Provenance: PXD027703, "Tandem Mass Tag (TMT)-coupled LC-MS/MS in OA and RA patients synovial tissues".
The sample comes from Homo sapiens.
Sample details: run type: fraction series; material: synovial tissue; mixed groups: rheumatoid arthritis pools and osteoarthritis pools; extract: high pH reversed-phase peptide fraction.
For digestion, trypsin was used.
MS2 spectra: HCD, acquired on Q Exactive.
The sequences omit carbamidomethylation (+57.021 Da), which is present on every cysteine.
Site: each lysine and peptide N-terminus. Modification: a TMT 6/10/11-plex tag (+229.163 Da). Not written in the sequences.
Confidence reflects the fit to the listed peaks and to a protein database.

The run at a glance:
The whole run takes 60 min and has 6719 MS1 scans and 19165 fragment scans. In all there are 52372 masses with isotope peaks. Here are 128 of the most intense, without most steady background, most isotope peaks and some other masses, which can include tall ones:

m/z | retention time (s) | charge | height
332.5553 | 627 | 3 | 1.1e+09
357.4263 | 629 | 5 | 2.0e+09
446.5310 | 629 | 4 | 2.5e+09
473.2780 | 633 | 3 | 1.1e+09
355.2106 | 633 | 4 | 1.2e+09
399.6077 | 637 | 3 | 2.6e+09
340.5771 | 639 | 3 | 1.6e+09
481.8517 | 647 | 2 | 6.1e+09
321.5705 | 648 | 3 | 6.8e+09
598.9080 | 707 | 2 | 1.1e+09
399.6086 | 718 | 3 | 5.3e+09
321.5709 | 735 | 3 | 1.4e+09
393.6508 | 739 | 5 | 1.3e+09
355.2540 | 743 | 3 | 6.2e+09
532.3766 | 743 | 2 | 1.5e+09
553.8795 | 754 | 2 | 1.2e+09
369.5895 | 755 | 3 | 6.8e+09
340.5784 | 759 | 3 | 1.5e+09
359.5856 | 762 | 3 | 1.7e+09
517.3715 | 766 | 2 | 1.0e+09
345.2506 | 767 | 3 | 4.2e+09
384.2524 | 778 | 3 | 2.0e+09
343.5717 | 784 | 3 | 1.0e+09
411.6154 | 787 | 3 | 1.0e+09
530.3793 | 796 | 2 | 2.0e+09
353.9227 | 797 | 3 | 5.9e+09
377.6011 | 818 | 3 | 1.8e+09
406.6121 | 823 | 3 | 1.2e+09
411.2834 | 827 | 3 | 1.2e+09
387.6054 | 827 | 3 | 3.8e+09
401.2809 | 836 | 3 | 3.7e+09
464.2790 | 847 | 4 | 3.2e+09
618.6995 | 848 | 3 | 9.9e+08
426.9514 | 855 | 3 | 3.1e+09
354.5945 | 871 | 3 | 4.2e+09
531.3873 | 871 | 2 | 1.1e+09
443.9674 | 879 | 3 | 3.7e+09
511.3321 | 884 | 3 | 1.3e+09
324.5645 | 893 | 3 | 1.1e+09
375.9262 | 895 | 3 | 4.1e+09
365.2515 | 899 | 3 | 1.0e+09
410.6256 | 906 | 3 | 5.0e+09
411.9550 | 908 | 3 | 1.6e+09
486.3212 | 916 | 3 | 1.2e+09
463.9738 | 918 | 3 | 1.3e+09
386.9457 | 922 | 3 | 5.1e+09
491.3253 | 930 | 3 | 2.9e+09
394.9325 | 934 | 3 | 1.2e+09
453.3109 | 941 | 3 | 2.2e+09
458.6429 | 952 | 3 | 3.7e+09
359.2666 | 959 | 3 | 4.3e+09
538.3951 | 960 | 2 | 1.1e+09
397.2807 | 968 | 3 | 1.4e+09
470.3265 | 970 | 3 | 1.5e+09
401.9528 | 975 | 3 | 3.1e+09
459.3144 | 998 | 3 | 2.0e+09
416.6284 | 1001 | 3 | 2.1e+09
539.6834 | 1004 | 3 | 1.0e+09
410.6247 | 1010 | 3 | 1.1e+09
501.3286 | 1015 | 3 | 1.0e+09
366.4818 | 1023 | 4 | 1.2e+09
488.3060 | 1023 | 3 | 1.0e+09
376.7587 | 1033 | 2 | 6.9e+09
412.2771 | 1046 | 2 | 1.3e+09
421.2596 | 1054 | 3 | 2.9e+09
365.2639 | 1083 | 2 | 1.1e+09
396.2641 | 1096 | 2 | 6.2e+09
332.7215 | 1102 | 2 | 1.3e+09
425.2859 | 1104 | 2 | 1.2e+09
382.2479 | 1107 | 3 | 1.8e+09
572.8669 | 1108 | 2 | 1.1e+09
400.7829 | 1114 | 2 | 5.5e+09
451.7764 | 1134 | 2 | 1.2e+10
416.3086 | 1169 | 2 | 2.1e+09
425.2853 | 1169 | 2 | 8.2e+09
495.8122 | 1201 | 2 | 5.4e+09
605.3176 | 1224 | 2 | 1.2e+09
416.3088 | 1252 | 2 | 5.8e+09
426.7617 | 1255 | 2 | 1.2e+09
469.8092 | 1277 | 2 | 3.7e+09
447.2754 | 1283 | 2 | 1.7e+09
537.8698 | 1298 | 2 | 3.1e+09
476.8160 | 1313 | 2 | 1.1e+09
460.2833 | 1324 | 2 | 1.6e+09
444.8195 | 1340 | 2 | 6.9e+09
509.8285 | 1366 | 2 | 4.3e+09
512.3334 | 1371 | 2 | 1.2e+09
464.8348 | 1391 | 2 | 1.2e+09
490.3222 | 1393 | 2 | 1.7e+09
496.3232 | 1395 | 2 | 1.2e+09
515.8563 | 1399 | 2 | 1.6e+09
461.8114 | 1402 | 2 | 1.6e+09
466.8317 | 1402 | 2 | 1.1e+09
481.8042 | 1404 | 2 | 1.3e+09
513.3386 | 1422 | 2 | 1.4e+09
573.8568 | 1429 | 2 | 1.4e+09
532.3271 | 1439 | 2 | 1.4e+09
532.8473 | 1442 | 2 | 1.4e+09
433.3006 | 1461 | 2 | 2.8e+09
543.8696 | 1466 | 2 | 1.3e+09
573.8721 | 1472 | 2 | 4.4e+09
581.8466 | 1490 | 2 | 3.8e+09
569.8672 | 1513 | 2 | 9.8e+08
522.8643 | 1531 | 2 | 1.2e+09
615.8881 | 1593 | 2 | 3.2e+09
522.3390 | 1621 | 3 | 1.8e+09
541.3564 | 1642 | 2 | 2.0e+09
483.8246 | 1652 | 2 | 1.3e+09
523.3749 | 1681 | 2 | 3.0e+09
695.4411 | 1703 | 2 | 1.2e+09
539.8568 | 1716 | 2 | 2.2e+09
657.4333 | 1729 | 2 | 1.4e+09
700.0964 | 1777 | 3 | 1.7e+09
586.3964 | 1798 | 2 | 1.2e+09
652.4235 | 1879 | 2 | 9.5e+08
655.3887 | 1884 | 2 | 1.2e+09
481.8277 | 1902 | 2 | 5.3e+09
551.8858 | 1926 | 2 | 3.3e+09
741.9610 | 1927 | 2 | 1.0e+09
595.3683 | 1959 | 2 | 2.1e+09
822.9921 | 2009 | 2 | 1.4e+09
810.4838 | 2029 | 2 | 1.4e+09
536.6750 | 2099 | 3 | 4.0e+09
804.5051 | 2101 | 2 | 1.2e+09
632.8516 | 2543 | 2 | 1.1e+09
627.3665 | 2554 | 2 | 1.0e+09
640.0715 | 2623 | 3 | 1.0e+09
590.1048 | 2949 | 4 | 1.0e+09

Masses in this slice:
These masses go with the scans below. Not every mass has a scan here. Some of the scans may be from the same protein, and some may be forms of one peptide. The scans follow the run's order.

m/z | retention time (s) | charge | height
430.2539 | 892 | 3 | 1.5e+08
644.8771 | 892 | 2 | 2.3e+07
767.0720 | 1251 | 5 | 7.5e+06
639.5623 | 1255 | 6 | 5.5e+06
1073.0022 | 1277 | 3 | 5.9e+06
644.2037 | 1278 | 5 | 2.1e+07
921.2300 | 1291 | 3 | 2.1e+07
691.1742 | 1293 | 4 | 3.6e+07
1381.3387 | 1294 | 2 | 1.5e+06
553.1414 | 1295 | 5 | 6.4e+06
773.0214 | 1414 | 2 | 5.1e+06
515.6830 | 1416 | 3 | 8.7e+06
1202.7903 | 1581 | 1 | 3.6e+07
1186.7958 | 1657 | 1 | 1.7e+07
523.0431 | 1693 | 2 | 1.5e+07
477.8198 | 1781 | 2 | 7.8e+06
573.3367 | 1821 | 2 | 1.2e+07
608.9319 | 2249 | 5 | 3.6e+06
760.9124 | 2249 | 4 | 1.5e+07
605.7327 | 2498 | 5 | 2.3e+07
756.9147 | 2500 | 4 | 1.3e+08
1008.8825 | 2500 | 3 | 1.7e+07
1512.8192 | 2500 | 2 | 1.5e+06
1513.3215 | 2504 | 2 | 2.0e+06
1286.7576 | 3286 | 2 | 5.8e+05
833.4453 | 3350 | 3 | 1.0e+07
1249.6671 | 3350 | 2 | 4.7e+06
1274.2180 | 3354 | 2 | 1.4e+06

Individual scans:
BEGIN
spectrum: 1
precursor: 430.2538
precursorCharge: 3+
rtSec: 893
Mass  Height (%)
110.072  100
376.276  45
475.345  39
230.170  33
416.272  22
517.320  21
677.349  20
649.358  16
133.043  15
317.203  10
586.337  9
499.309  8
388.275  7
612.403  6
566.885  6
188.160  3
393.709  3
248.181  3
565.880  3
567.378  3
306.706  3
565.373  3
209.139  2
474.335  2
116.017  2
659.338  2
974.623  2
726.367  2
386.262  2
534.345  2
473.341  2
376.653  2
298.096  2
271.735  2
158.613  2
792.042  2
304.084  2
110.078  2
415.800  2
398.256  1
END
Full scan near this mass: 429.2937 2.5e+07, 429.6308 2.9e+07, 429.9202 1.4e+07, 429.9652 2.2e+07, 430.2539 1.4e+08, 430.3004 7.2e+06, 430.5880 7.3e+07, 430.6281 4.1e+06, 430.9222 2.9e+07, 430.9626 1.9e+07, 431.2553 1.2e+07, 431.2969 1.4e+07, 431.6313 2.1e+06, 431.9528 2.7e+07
Interpreted peaks: 110.072 is immonium H | 376.276 is y1+ | 475.345 is y2+ | 230.170 is intact tag | 416.272 is b2+ | 517.320 is b3+ | 677.349 is b4+ | 649.358 is a4+ | 133.043 is immonium C(cam) | 317.203 is b1+ | 499.309 is b3-H2O+ | 388.275 is a2+ | 612.403 is y3+ | 306.706 is y3++ | 659.338 is b4-H2O+ | 298.096 is internal-CH | 398.256 is b2-H2O+
Best hit: SVTCHVK
Assignment confidence: 0.99
From: Immunoglobulin heavy constant alpha 1 (IGHA1, P01876) (or a close relative)

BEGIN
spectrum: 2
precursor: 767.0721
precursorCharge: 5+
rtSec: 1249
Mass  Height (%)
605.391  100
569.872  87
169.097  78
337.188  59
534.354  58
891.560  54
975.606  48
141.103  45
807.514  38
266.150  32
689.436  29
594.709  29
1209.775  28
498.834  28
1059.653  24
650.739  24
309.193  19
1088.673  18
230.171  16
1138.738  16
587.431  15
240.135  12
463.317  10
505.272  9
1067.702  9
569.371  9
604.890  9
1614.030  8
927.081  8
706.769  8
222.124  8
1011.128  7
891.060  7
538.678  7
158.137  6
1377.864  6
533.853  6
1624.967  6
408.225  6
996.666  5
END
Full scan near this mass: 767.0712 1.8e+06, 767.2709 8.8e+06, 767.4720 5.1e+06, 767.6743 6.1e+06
Interpreted peaks: 605.391 is b9++ | 569.872 is b8++ | 169.097 is internal-AP | 337.188 is internal-APAP | 534.354 is b7++ | 891.560 is y10++ | 975.606 is y12++ | 141.103 is internal-AP-CO | 807.514 is y8++ | 266.150 is internal-PAP | 689.436 is b11++ | 594.709 is y10+++ | 1209.775 is b9+ | 498.834 is b6++ | 1059.653 is y14++ | 650.739 is y12+++ | 1088.673 is y5+ | 230.171 is intact tag | 1138.738 is b8+ | 587.431 is b1+ | 240.135 is internal-AAP | 463.317 is b5++ | 1067.702 is b7+ | 1614.030 is y8+ | 927.081 is y11++ | 706.769 is y14+++ | 1011.128 is y13++ | 538.678 is y8+++ | 1377.864 is b11+ | 996.666 is b6+
Best hit: KPVAAAAAAPAPAPAPAPAPAPAKPKEEK
Assignment confidence: 0.99
From: Myosin light chain 1/3, skeletal muscle isoform (MYL1, P05976)

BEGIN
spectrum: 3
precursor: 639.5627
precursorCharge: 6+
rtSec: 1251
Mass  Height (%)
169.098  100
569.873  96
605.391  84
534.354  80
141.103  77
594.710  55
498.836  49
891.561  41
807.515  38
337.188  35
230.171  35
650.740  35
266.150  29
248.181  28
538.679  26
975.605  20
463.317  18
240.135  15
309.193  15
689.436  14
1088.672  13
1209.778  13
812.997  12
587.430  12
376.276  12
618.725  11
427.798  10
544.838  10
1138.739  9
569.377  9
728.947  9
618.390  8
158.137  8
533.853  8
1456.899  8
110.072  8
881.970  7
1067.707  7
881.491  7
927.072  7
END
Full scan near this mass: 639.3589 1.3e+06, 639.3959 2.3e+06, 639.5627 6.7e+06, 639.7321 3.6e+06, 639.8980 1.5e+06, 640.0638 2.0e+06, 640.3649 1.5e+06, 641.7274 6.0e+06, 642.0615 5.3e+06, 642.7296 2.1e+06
Interpreted peaks: 169.098 is internal-AP | 569.873 is b8++ | 605.391 is b9++ | 534.354 is b7++ | 141.103 is internal-AP-CO | 594.710 is y10+++ | 498.836 is b6++ | 891.561 is y10++ | 807.515 is y8++ | 337.188 is internal-APAP | 230.171 is intact tag | 650.740 is y12+++ | 266.150 is internal-PAP | 538.679 is y8+++ | 975.605 is y12++ | 463.317 is b5++ | 240.135 is internal-AAP | 689.436 is b11++ | 1088.672 is y5+ | 1209.778 is b9+ | 812.997 is b14-H2O++ | 587.430 is b1+ | 376.276 is y1+ | 618.725 is y11+++ isotope | 427.798 is b4++ | 544.838 is y5++ | 1138.739 is b8+ | 618.390 is y11+++ | 1456.899 is b12-H2O+ | 1067.707 is b7+ | 927.072 is y11++
Best hit: KPVAAAAAAPAPAPAPAPAPAPAKPKEEK picked at isotope +1
Assignment confidence: 0.99
From: Myosin light chain 1/3, skeletal muscle isoform (MYL1, P05976)

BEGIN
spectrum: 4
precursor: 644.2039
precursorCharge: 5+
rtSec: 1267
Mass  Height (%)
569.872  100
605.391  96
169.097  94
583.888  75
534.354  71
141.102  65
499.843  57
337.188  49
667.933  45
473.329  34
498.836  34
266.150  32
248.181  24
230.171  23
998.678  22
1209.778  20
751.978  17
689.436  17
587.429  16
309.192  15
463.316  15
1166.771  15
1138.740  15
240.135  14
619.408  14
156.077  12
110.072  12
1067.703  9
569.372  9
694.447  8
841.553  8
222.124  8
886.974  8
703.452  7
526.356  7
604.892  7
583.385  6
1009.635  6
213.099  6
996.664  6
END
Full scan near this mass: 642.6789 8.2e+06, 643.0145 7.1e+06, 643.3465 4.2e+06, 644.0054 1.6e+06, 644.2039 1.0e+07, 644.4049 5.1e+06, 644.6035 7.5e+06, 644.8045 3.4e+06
Interpreted peaks: 569.872 is b8++ | 605.391 is b9++ | 169.097 is internal-AP | 583.888 is y7++ | 534.354 is b7++ | 141.102 is internal-AP-CO | 499.843 is y5++ | 337.188 is internal-APAP | 667.933 is y9++ | 473.329 is y2+ | 498.836 is b6++ | 266.150 is internal-PAP | 230.171 is intact tag | 998.678 is y5+ | 1209.778 is b9+ | 751.978 is y11++ | 689.436 is b11++ | 587.429 is b1+ | 463.316 is b5++ | 1166.771 is y7+ | 1138.740 is b8+ | 240.135 is internal-AAP | 619.408 is y8++ | 1067.703 is b7+ | 694.447 is internal-PAPAK | 703.452 is y10++ | 526.356 is internal-PAK | 996.664 is b6+
Best hit: KPVAAAAAAPAPAPAPAPAPAPAKPK picked at isotope +1
Assignment confidence: 0.99
From: Myosin light chain 1/3, skeletal muscle isoform (MYL1, P05976)

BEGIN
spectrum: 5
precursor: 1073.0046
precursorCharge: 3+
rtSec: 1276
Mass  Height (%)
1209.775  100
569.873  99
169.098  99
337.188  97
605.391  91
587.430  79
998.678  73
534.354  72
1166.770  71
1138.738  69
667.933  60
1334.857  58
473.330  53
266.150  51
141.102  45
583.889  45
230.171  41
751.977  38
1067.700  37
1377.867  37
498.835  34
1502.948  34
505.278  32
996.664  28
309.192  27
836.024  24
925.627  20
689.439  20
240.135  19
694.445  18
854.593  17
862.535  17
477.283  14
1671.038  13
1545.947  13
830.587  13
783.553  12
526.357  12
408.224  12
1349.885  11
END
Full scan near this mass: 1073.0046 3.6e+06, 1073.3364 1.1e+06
Interpreted peaks: 1209.775 is b9+ | 569.873 is b8++ | 169.098 is internal-AP | 337.188 is internal-APAP | 605.391 is b9++ | 587.430 is b1+ | 998.678 is y5+ | 534.354 is b7++ | 1166.770 is y7+ | 1138.738 is b8+ | 667.933 is y9++ | 1334.857 is y9+ | 473.330 is y2+ | 266.150 is internal-PAP | 141.102 is internal-AP-CO | 583.889 is y7++ | 230.171 is intact tag | 751.977 is y11++ | 1067.700 is b7+ | 1377.867 is b11+ | 498.835 is b6++ | 1502.948 is y11+ | 505.278 is internal-PAPAPA | 996.664 is b6+ | 836.024 is y13++ | 925.627 is b5+ | 689.439 is b11++ | 240.135 is internal-AAP | 694.445 is internal-PAPAK | 854.593 is b4+ | 1671.038 is y13+ | 1545.947 is b13+ | 830.587 is y3+ | 783.553 is b3+ | 526.357 is internal-PAK
Best hit: KPVAAAAAAPAPAPAPAPAPAPAKPK picked at isotope +1
Assignment confidence: 0.99
From: Myosin light chain 1/3, skeletal muscle isoform (MYL1, P05976)

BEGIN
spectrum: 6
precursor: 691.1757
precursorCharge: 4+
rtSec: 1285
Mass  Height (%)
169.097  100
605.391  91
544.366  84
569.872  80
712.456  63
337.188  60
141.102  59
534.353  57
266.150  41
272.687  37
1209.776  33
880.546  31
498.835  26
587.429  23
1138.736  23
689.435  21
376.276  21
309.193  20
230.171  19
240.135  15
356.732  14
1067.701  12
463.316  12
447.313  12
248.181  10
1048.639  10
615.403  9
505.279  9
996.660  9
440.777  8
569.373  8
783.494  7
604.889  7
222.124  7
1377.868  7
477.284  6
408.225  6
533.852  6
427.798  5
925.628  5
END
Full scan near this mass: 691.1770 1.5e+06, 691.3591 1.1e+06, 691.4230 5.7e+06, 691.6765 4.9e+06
Relative to scan 2, this peptide measures about 1069.65 Da lighter. Recurring here: that scan's b7+, b7++, b8+, b8++, b9+, b9++, b11+ and b11++. Moved by the same mass, divided by the ion's charge: scan 2's y8+ to 544.366 (y3+ here), y8++ to 272.687 (y3++ here), y10++ to 356.732 (y5++ here), y12++ to 440.777 (y7++ here).
Interpreted peaks: 169.097 is internal-AP | 605.391 is b9++ | 544.366 is y3+ | 569.872 is b8++ | 712.456 is y5+ | 337.188 is internal-APAP | 141.102 is internal-AP-CO | 534.353 is b7++ | 266.150 is internal-PAP | 272.687 is y3++ | 1209.776 is b9+ | 880.546 is y7+ | 498.835 is b6++ | 587.429 is b1+ | 1138.736 is b8+ | 689.435 is b11++ | 376.276 is y1+ | 230.171 is intact tag | 240.135 is internal-AAP | 356.732 is y5++ | 1067.701 is b7+ | 463.316 is b5++ | 447.313 is y2+ | 1048.639 is y9+ | 615.403 is y4+ | 505.279 is internal-PAPAPA | 996.660 is b6+ | 440.777 is y7++ | 783.494 is y6+ | 1377.868 is b11+ | 427.798 is b4++ | 925.628 is b5+
Best hit: KPVAAAAAAPAPAPAPAPAPAPAK
Assignment confidence: 0.99
From: Myosin light chain 1/3, skeletal muscle isoform (MYL1, P05976)

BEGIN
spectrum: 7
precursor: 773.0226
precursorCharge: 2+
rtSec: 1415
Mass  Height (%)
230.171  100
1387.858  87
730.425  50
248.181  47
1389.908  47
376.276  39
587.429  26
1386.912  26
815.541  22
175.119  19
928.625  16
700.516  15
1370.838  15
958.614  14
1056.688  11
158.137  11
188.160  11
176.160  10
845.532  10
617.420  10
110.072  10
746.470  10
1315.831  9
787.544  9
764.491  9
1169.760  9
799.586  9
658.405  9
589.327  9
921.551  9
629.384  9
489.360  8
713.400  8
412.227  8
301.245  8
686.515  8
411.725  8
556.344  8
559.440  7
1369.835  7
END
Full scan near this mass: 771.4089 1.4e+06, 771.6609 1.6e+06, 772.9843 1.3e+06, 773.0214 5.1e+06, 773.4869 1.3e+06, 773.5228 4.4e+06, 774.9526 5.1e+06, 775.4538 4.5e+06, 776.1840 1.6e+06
Interpreted peaks: 230.171 is intact tag | 376.276 is y1+ | 587.429 is b1+ | 928.625 is b4+ | 700.516 is b2+ | 958.614 is y6+ | 1056.688 is b5+ | 845.532 is y5+ | 617.420 is y3+ | 746.470 is y4+ | 1169.760 is b6+ | 799.586 is b3+ | 489.360 is y2+ | 559.440 is a1+
Best hit: KLVEQLK
Assignment confidence: 0.99
From: Guanine nucleotide-binding protein G(I)/G(S)/G(O) subunit gamma-2 (GNG2, P59768) (or a close relative)

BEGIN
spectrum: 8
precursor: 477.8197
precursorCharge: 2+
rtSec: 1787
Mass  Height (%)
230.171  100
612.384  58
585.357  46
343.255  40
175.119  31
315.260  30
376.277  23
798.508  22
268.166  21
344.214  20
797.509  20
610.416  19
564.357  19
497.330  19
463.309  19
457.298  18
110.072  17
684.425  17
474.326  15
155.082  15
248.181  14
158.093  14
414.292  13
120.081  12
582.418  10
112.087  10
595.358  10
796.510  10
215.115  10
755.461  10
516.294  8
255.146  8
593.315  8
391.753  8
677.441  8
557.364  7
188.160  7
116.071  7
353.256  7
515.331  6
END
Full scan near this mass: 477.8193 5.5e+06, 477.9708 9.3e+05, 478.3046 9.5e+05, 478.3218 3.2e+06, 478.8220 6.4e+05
Interpreted peaks: 230.171 is intact tag | 612.384 is y6+ | 343.255 is b1+ | 175.119 is y1+ | 315.260 is a1+ | 268.166 is internal-PGI | 610.416 is b4+ | 497.330 is b3+ | 158.093 is y1-NH3+ | 582.418 is a4+ | 112.087 is immonium R-NH3 | 595.358 is y6-NH3+ | 215.115 is y2-NH3+ | 515.331 is y5+
Best hit: LPGIIGR
Assignment confidence: 0.90
From: Histamine N-methyltransferase (HNMT, P50135) (or a close relative)
Probably mixed in: NLQVALTSK, charge 3, m/z 477.97; its peaks: 376.277 is y1+ | 457.298 is b2+ | 463.309 is y2+ | 564.357 is y3+ | 585.357 is b3+ | 677.441 is y4+ | 684.425 is b4+ | 755.461 is b5+

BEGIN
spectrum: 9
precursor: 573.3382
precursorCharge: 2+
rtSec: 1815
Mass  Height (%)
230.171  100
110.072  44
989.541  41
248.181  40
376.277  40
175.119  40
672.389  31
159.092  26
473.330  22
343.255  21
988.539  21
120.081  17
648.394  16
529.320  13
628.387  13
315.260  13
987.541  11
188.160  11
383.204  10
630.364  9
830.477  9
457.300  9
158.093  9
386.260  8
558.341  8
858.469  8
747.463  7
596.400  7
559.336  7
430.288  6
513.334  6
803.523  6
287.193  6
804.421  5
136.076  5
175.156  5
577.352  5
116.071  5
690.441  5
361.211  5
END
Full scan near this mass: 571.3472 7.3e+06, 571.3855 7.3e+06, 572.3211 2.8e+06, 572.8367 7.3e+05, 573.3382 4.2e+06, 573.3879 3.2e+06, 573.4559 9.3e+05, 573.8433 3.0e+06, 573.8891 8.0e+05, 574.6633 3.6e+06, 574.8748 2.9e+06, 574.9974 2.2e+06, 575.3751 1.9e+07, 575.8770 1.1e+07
Interpreted peaks: 230.171 is intact tag | 175.119 is y1+ | 672.389 is b5+ | 159.092 is immonium W | 830.477 is a6+ | 457.300 is b3+ | 158.093 is y1-NH3+ | 386.260 is b2+ | 558.341 is b4+ | 858.469 is b6+ | 287.193 is b1+
Best hit: GVATNWLR
Assignment confidence: 0.99
From: NADPH--cytochrome P450 reductase (POR, P16435)

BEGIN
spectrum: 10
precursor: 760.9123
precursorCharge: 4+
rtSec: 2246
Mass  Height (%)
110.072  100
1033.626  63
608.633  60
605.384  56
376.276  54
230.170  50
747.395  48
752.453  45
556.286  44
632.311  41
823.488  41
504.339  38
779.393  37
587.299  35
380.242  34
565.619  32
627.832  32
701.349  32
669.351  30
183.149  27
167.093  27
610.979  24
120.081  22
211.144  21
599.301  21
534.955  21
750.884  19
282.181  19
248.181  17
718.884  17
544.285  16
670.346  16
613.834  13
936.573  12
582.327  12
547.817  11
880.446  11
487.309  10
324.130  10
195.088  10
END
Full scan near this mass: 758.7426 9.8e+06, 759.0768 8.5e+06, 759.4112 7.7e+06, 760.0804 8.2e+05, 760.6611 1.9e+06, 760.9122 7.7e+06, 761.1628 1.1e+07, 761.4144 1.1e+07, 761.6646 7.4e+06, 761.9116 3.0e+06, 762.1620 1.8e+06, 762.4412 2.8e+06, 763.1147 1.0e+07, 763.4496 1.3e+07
Interpreted peaks: 110.072 is immonium H | 1033.626 is y7+ | 608.633 is b12+++ | 605.384 is y3+ | 376.276 is y1+ | 230.170 is intact tag | 752.453 is y4+ | 632.311 is b13+++ | 823.488 is y5+ | 504.339 is y2+ | 779.393 is b10++ | 380.242 is b3++ | 565.619 is b11+++ | 627.832 is b7++ | 701.349 is b8++ | 183.149 is internal-LP-CO | 167.093 is internal-GH-CO | 120.081 is immonium F | 211.144 is internal-LP | 750.884 is b9++ | 282.181 is internal-ALP | 936.573 is y6+ | 547.817 is b6++ | 487.309 is y2-NH3+ | 324.130 is internal-GHE | 195.088 is internal-GH
Best hit: KGDTFSCM[Oxidation]VGHEALPLAFTQK
Assignment confidence: 0.99
From: Immunoglobulin heavy constant alpha 1 (IGHA1, P01876)

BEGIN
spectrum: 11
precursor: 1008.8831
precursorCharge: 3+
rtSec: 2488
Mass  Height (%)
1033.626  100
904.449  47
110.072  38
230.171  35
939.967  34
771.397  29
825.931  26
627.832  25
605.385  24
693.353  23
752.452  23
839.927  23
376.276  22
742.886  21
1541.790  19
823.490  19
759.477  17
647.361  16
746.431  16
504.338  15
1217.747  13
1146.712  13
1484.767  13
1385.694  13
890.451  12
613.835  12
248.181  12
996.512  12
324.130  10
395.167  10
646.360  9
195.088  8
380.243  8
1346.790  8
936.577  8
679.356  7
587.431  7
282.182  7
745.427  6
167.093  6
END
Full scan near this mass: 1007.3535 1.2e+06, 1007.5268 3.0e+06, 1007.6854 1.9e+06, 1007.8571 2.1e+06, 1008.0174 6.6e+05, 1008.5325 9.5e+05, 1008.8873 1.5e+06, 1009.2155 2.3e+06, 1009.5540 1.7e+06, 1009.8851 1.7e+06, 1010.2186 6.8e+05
Against scan 10, this peptide measures about 15.99 Da lighter. Recurring here: that scan's b7++, y1+, y2+, y3+, y4+, y5+, y6+ and y7+. Shifted by that mass, divided by the ion's charge: scan 10's b8++ to 693.353, b9++ to 742.886, b10++ to 771.397.
Interpreted peaks: 1033.626 is y7+ | 904.449 is b12++ | 110.072 is immonium H | 230.171 is intact tag | 939.967 is b13++ | 771.397 is b10++ | 627.832 is b7++ | 605.385 is y3+ | 693.353 is b8++ | 752.452 is y4+ | 839.927 is b11++ | 376.276 is y1+ | 742.886 is b9++ | 1541.790 is b10+ | 823.490 is y5+ | 759.477 is b3+ | 504.338 is y2+ | 1217.747 is y9+ | 1146.712 is y8+ | 1484.767 is b9+ | 1385.694 is b8+ | 996.512 is b14++ | 324.130 is internal-GHE | 395.167 is internal-GHEA | 195.088 is internal-GH | 380.243 is b3++ | 1346.790 is y10+ | 936.577 is y6+ | 587.431 is b1+ | 282.182 is internal-ALP | 167.093 is internal-GH-CO
Best hit: KGDTFSCMVGHEALPLAFTQK
Assignment confidence: 0.99
From: Immunoglobulin heavy constant alpha 1 (IGHA1, P01876)

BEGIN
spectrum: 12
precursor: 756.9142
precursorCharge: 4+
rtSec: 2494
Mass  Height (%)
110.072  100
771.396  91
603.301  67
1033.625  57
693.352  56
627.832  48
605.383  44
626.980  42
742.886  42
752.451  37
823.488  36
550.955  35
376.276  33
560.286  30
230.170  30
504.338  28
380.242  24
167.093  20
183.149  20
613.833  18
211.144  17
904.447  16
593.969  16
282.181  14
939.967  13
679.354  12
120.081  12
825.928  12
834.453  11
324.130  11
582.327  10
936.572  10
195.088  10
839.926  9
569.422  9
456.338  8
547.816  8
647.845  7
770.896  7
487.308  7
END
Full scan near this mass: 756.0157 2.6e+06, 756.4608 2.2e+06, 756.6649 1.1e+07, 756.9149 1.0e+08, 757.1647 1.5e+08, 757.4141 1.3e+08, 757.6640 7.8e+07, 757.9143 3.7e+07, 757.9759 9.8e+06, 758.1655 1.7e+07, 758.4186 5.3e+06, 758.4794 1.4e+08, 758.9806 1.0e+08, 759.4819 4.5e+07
Same neutral mass as scan 11, at another charge and at about the same time. The peaks in common include scan 11's b13++, y1+, y2+, y3+, y4+, y5+, y6+ and y7+.
Interpreted peaks: 110.072 is immonium H | 771.396 is b10++ | 603.301 is b12+++ | 1033.625 is y7+ | 693.352 is b8++ | 627.832 is b7++ | 605.383 is y3+ | 626.980 is b13+++ | 742.886 is b9++ | 752.451 is y4+ | 823.488 is y5+ | 376.276 is y1+ | 560.286 is b11+++ | 230.170 is intact tag | 504.338 is y2+ | 380.242 is b3++ | 167.093 is internal-GH-CO | 183.149 is internal-LP-CO | 211.144 is internal-LP | 904.447 is b12++ | 282.181 is internal-ALP | 939.967 is b13++ | 120.081 is immonium F | 324.130 is internal-GHE | 936.572 is y6+ | 195.088 is internal-GH | 839.926 is b11++ | 547.816 is b6++ | 487.308 is y2-NH3+
Best hit: KGDTFSCMVGHEALPLAFTQK
Assignment confidence: 0.99
From: Immunoglobulin heavy constant alpha 1 (IGHA1, P01876)

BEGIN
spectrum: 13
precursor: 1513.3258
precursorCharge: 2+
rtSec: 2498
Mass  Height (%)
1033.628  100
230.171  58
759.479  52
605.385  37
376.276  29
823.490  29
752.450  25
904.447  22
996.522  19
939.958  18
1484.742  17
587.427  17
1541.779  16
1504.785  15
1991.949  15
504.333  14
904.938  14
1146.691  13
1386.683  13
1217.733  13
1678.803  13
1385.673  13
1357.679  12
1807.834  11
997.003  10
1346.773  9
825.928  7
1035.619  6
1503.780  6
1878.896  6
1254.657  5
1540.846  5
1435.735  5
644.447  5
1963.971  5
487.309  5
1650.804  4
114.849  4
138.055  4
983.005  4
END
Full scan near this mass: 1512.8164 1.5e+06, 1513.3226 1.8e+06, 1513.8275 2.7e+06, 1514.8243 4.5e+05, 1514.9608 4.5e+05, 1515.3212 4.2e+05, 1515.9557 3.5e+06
Interpreted peaks: 1033.628 is y7+ | 230.171 is intact tag | 759.479 is b3+ | 605.385 is y3+ | 376.276 is y1+ | 823.490 is y5+ | 752.450 is y4+ | 904.447 is b12++ | 996.522 is b14++ | 939.958 is b13++ | 1484.742 is b9+ | 587.427 is b1+ | 1541.779 is b10+ | 504.333 is y2+ | 1146.691 is y8+ | 1386.683 is b8+ isotope | 1217.733 is y9+ | 1385.673 is b8+ | 1346.773 is y10+ | 1878.896 is b13+ | 1254.657 is b7+ | 1540.846 is y12+ | 644.447 is b2+ | 487.309 is y2-NH3+
Best hit: KGDTFSCMVGHEALPLAFTQK picked at isotope +1
Assignment confidence: 0.99
From: Immunoglobulin heavy constant alpha 1 (IGHA1, P01876)

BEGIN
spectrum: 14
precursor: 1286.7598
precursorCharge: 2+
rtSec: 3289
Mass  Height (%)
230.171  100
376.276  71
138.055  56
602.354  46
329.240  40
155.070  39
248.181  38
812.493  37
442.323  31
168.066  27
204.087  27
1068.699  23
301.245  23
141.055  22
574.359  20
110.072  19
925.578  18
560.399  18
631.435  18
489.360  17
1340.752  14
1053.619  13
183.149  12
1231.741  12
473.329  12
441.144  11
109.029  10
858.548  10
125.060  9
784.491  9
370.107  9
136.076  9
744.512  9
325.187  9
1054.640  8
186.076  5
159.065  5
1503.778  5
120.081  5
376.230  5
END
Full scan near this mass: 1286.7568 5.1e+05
Interpreted peaks: 230.171 is intact tag | 376.276 is y1+ | 602.354 is b3+ | 329.240 is b1+ | 812.493 is b5+ | 442.323 is b2+ | 1068.699 is y8+ | 301.245 is a1+ | 574.359 is a3+ | 925.578 is b6+ | 560.399 is y3+ | 631.435 is y4+ | 489.360 is y2+ | 1340.752 is b10+ | 1053.619 is b7+ | 784.491 is a5+ | 136.076 is immonium Y | 744.512 is y5+ | 325.187 is internal-PIN
Best hit: VLCPIIQTADYPINLAAIK picked at isotope +1
Assignment confidence: 0.99
From: CLIP-associating protein 1 (CLASP1, Q7Z460) (or a close relative)

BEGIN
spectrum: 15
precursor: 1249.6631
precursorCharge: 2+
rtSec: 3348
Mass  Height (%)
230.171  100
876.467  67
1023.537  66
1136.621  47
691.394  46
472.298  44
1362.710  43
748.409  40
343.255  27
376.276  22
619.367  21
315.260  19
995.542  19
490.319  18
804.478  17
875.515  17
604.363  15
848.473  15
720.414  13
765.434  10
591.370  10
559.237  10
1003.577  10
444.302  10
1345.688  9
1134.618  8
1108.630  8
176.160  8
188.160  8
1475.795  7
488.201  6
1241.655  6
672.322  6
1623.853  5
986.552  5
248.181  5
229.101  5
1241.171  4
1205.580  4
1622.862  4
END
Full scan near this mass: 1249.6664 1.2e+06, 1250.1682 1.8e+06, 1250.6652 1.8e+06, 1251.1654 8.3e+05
Interpreted peaks: 230.171 is intact tag | 876.467 is b5+ | 1023.537 is b6+ | 1136.621 is b7+ | 691.394 is y4+ | 472.298 is b2+ | 1362.710 is y10+ | 748.409 is b4+ | 343.255 is b1+ | 376.276 is y1+ | 619.367 is b3+ | 315.260 is a1+ | 995.542 is a6+ | 490.319 is y2+ | 804.478 is y5+ | 875.515 is y6+ | 604.363 is y3+ | 848.473 is a5+ | 720.414 is a4+ | 591.370 is a3+ | 559.237 is internal-PMMQA | 1003.577 is y7+ | 444.302 is a2+ | 1345.688 is y10-NH3+ | 1134.618 is y8+ | 1108.630 is a7+ | 1475.795 is y11+ | 488.201 is internal-PMMQ | 672.322 is internal-PMMQAI | 1623.853 is y12+ isotope | 986.552 is y7-NH3+ | 229.101 is internal-PM | 1622.862 is y12+
Best hit: IEFEQFLPMMQAISNNK
Assignment confidence: 0.99
From: Myosin light chain 1/3, skeletal muscle isoform (MYL1, P05976)

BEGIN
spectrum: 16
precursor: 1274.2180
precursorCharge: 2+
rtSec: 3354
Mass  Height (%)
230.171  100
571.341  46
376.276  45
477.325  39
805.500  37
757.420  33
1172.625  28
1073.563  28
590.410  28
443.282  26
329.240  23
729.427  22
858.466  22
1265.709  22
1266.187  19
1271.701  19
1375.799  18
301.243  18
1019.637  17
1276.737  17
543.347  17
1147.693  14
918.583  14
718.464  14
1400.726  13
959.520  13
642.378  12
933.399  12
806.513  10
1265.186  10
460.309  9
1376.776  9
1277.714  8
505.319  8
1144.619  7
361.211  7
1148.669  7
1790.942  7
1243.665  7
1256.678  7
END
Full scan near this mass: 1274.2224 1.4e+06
Interpreted peaks: 230.171 is intact tag | 571.341 is b3+ | 376.276 is y1+ | 477.325 is y2+ | 805.500 is y5+ | 757.420 is b4+ | 1172.625 is b8+ | 1073.563 is b7+ | 590.410 is y3+ | 443.282 is b2+ | 329.240 is b1+ | 729.427 is y11-NH3++ | 858.466 is b5+ | 1265.709 is parent-NH3++ | 1271.701 is b9+ | 1375.799 is y10+ | 301.243 is a1+ | 1019.637 is y7+ | 1276.737 is y9+ | 543.347 is a3+ | 1147.693 is y8+ | 918.583 is y6+ | 718.464 is y4+ | 1400.726 is b10+ | 959.520 is b6+
Best hit: VNQWTTNVVEQTLSQLTK
Assignment confidence: 0.99
From: Dynein light chain Tctex-type 1 (DYNLT1, P63172)

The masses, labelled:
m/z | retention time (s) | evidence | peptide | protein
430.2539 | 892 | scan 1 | SVTCHVK | IGHA1 (or a close relative)
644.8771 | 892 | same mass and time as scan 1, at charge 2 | SVTCHVK | IGHA1 (or a close relative)
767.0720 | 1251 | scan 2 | KPVAAAAAAPAPAPAPAPAPAPAKPKEEK | MYL1
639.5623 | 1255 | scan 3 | KPVAAAAAAPAPAPAPAPAPAPAKPKEEK picked at isotope +1 | MYL1
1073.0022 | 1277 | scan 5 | KPVAAAAAAPAPAPAPAPAPAPAKPK picked at isotope +1 | MYL1
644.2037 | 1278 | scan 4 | KPVAAAAAAPAPAPAPAPAPAPAKPK picked at isotope +1 | MYL1
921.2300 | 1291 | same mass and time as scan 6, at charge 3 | KPVAAAAAAPAPAPAPAPAPAPAK | MYL1
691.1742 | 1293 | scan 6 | KPVAAAAAAPAPAPAPAPAPAPAK | MYL1
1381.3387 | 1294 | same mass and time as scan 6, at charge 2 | KPVAAAAAAPAPAPAPAPAPAPAK | MYL1
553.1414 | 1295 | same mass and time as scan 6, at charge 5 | KPVAAAAAAPAPAPAPAPAPAPAK | MYL1
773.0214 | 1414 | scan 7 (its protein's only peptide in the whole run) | KLVEQLK | GNG2 (or a close relative) (rests on one peptide)
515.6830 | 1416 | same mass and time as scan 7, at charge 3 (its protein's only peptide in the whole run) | KLVEQLK | GNG2 (or a close relative) (rests on one peptide)
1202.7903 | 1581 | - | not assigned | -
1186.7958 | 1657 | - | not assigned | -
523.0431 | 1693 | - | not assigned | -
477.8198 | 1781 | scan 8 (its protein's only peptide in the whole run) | LPGIIGR | HNMT (or a close relative) (rests on one peptide)
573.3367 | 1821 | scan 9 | GVATNWLR | POR
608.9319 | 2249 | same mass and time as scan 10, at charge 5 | KGDTFSCM[Oxidation]VGHEALPLAFTQK | IGHA1
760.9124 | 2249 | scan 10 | KGDTFSCM[Oxidation]VGHEALPLAFTQK | IGHA1
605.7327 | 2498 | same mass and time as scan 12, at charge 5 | KGDTFSCMVGHEALPLAFTQK | IGHA1
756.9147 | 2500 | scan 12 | KGDTFSCMVGHEALPLAFTQK | IGHA1
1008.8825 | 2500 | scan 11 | KGDTFSCMVGHEALPLAFTQK | IGHA1
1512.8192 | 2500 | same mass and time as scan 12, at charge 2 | KGDTFSCMVGHEALPLAFTQK | IGHA1
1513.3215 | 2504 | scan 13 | KGDTFSCMVGHEALPLAFTQK picked at isotope +1 | IGHA1
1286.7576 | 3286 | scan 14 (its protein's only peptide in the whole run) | VLCPIIQTADYPINLAAIK picked at isotope +1 | CLASP1 (or a close relative) (rests on one peptide)
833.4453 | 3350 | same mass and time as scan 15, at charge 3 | IEFEQFLPMMQAISNNK | MYL1
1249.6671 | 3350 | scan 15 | IEFEQFLPMMQAISNNK | MYL1
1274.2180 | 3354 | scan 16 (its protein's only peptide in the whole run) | VNQWTTNVVEQTLSQLTK | DYNLT1 (rests on one peptide)

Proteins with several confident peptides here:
- Scans 1, 10, 11, 12 and 13: 2 peptides of Immunoglobulin heavy constant alpha 1 (IGHA1, P01876). These scans cover residues 82-88 and 307-327 of its 398 residues. 1 of the peptides could also come from a close relative.
- Scans 2, 3, 4, 5, 6 and 15: 4 peptides of Myosin light chain 1/3, skeletal muscle isoform (MYL1, P05976). These scans cover residues 9-37 and 108-124 of its 194 residues.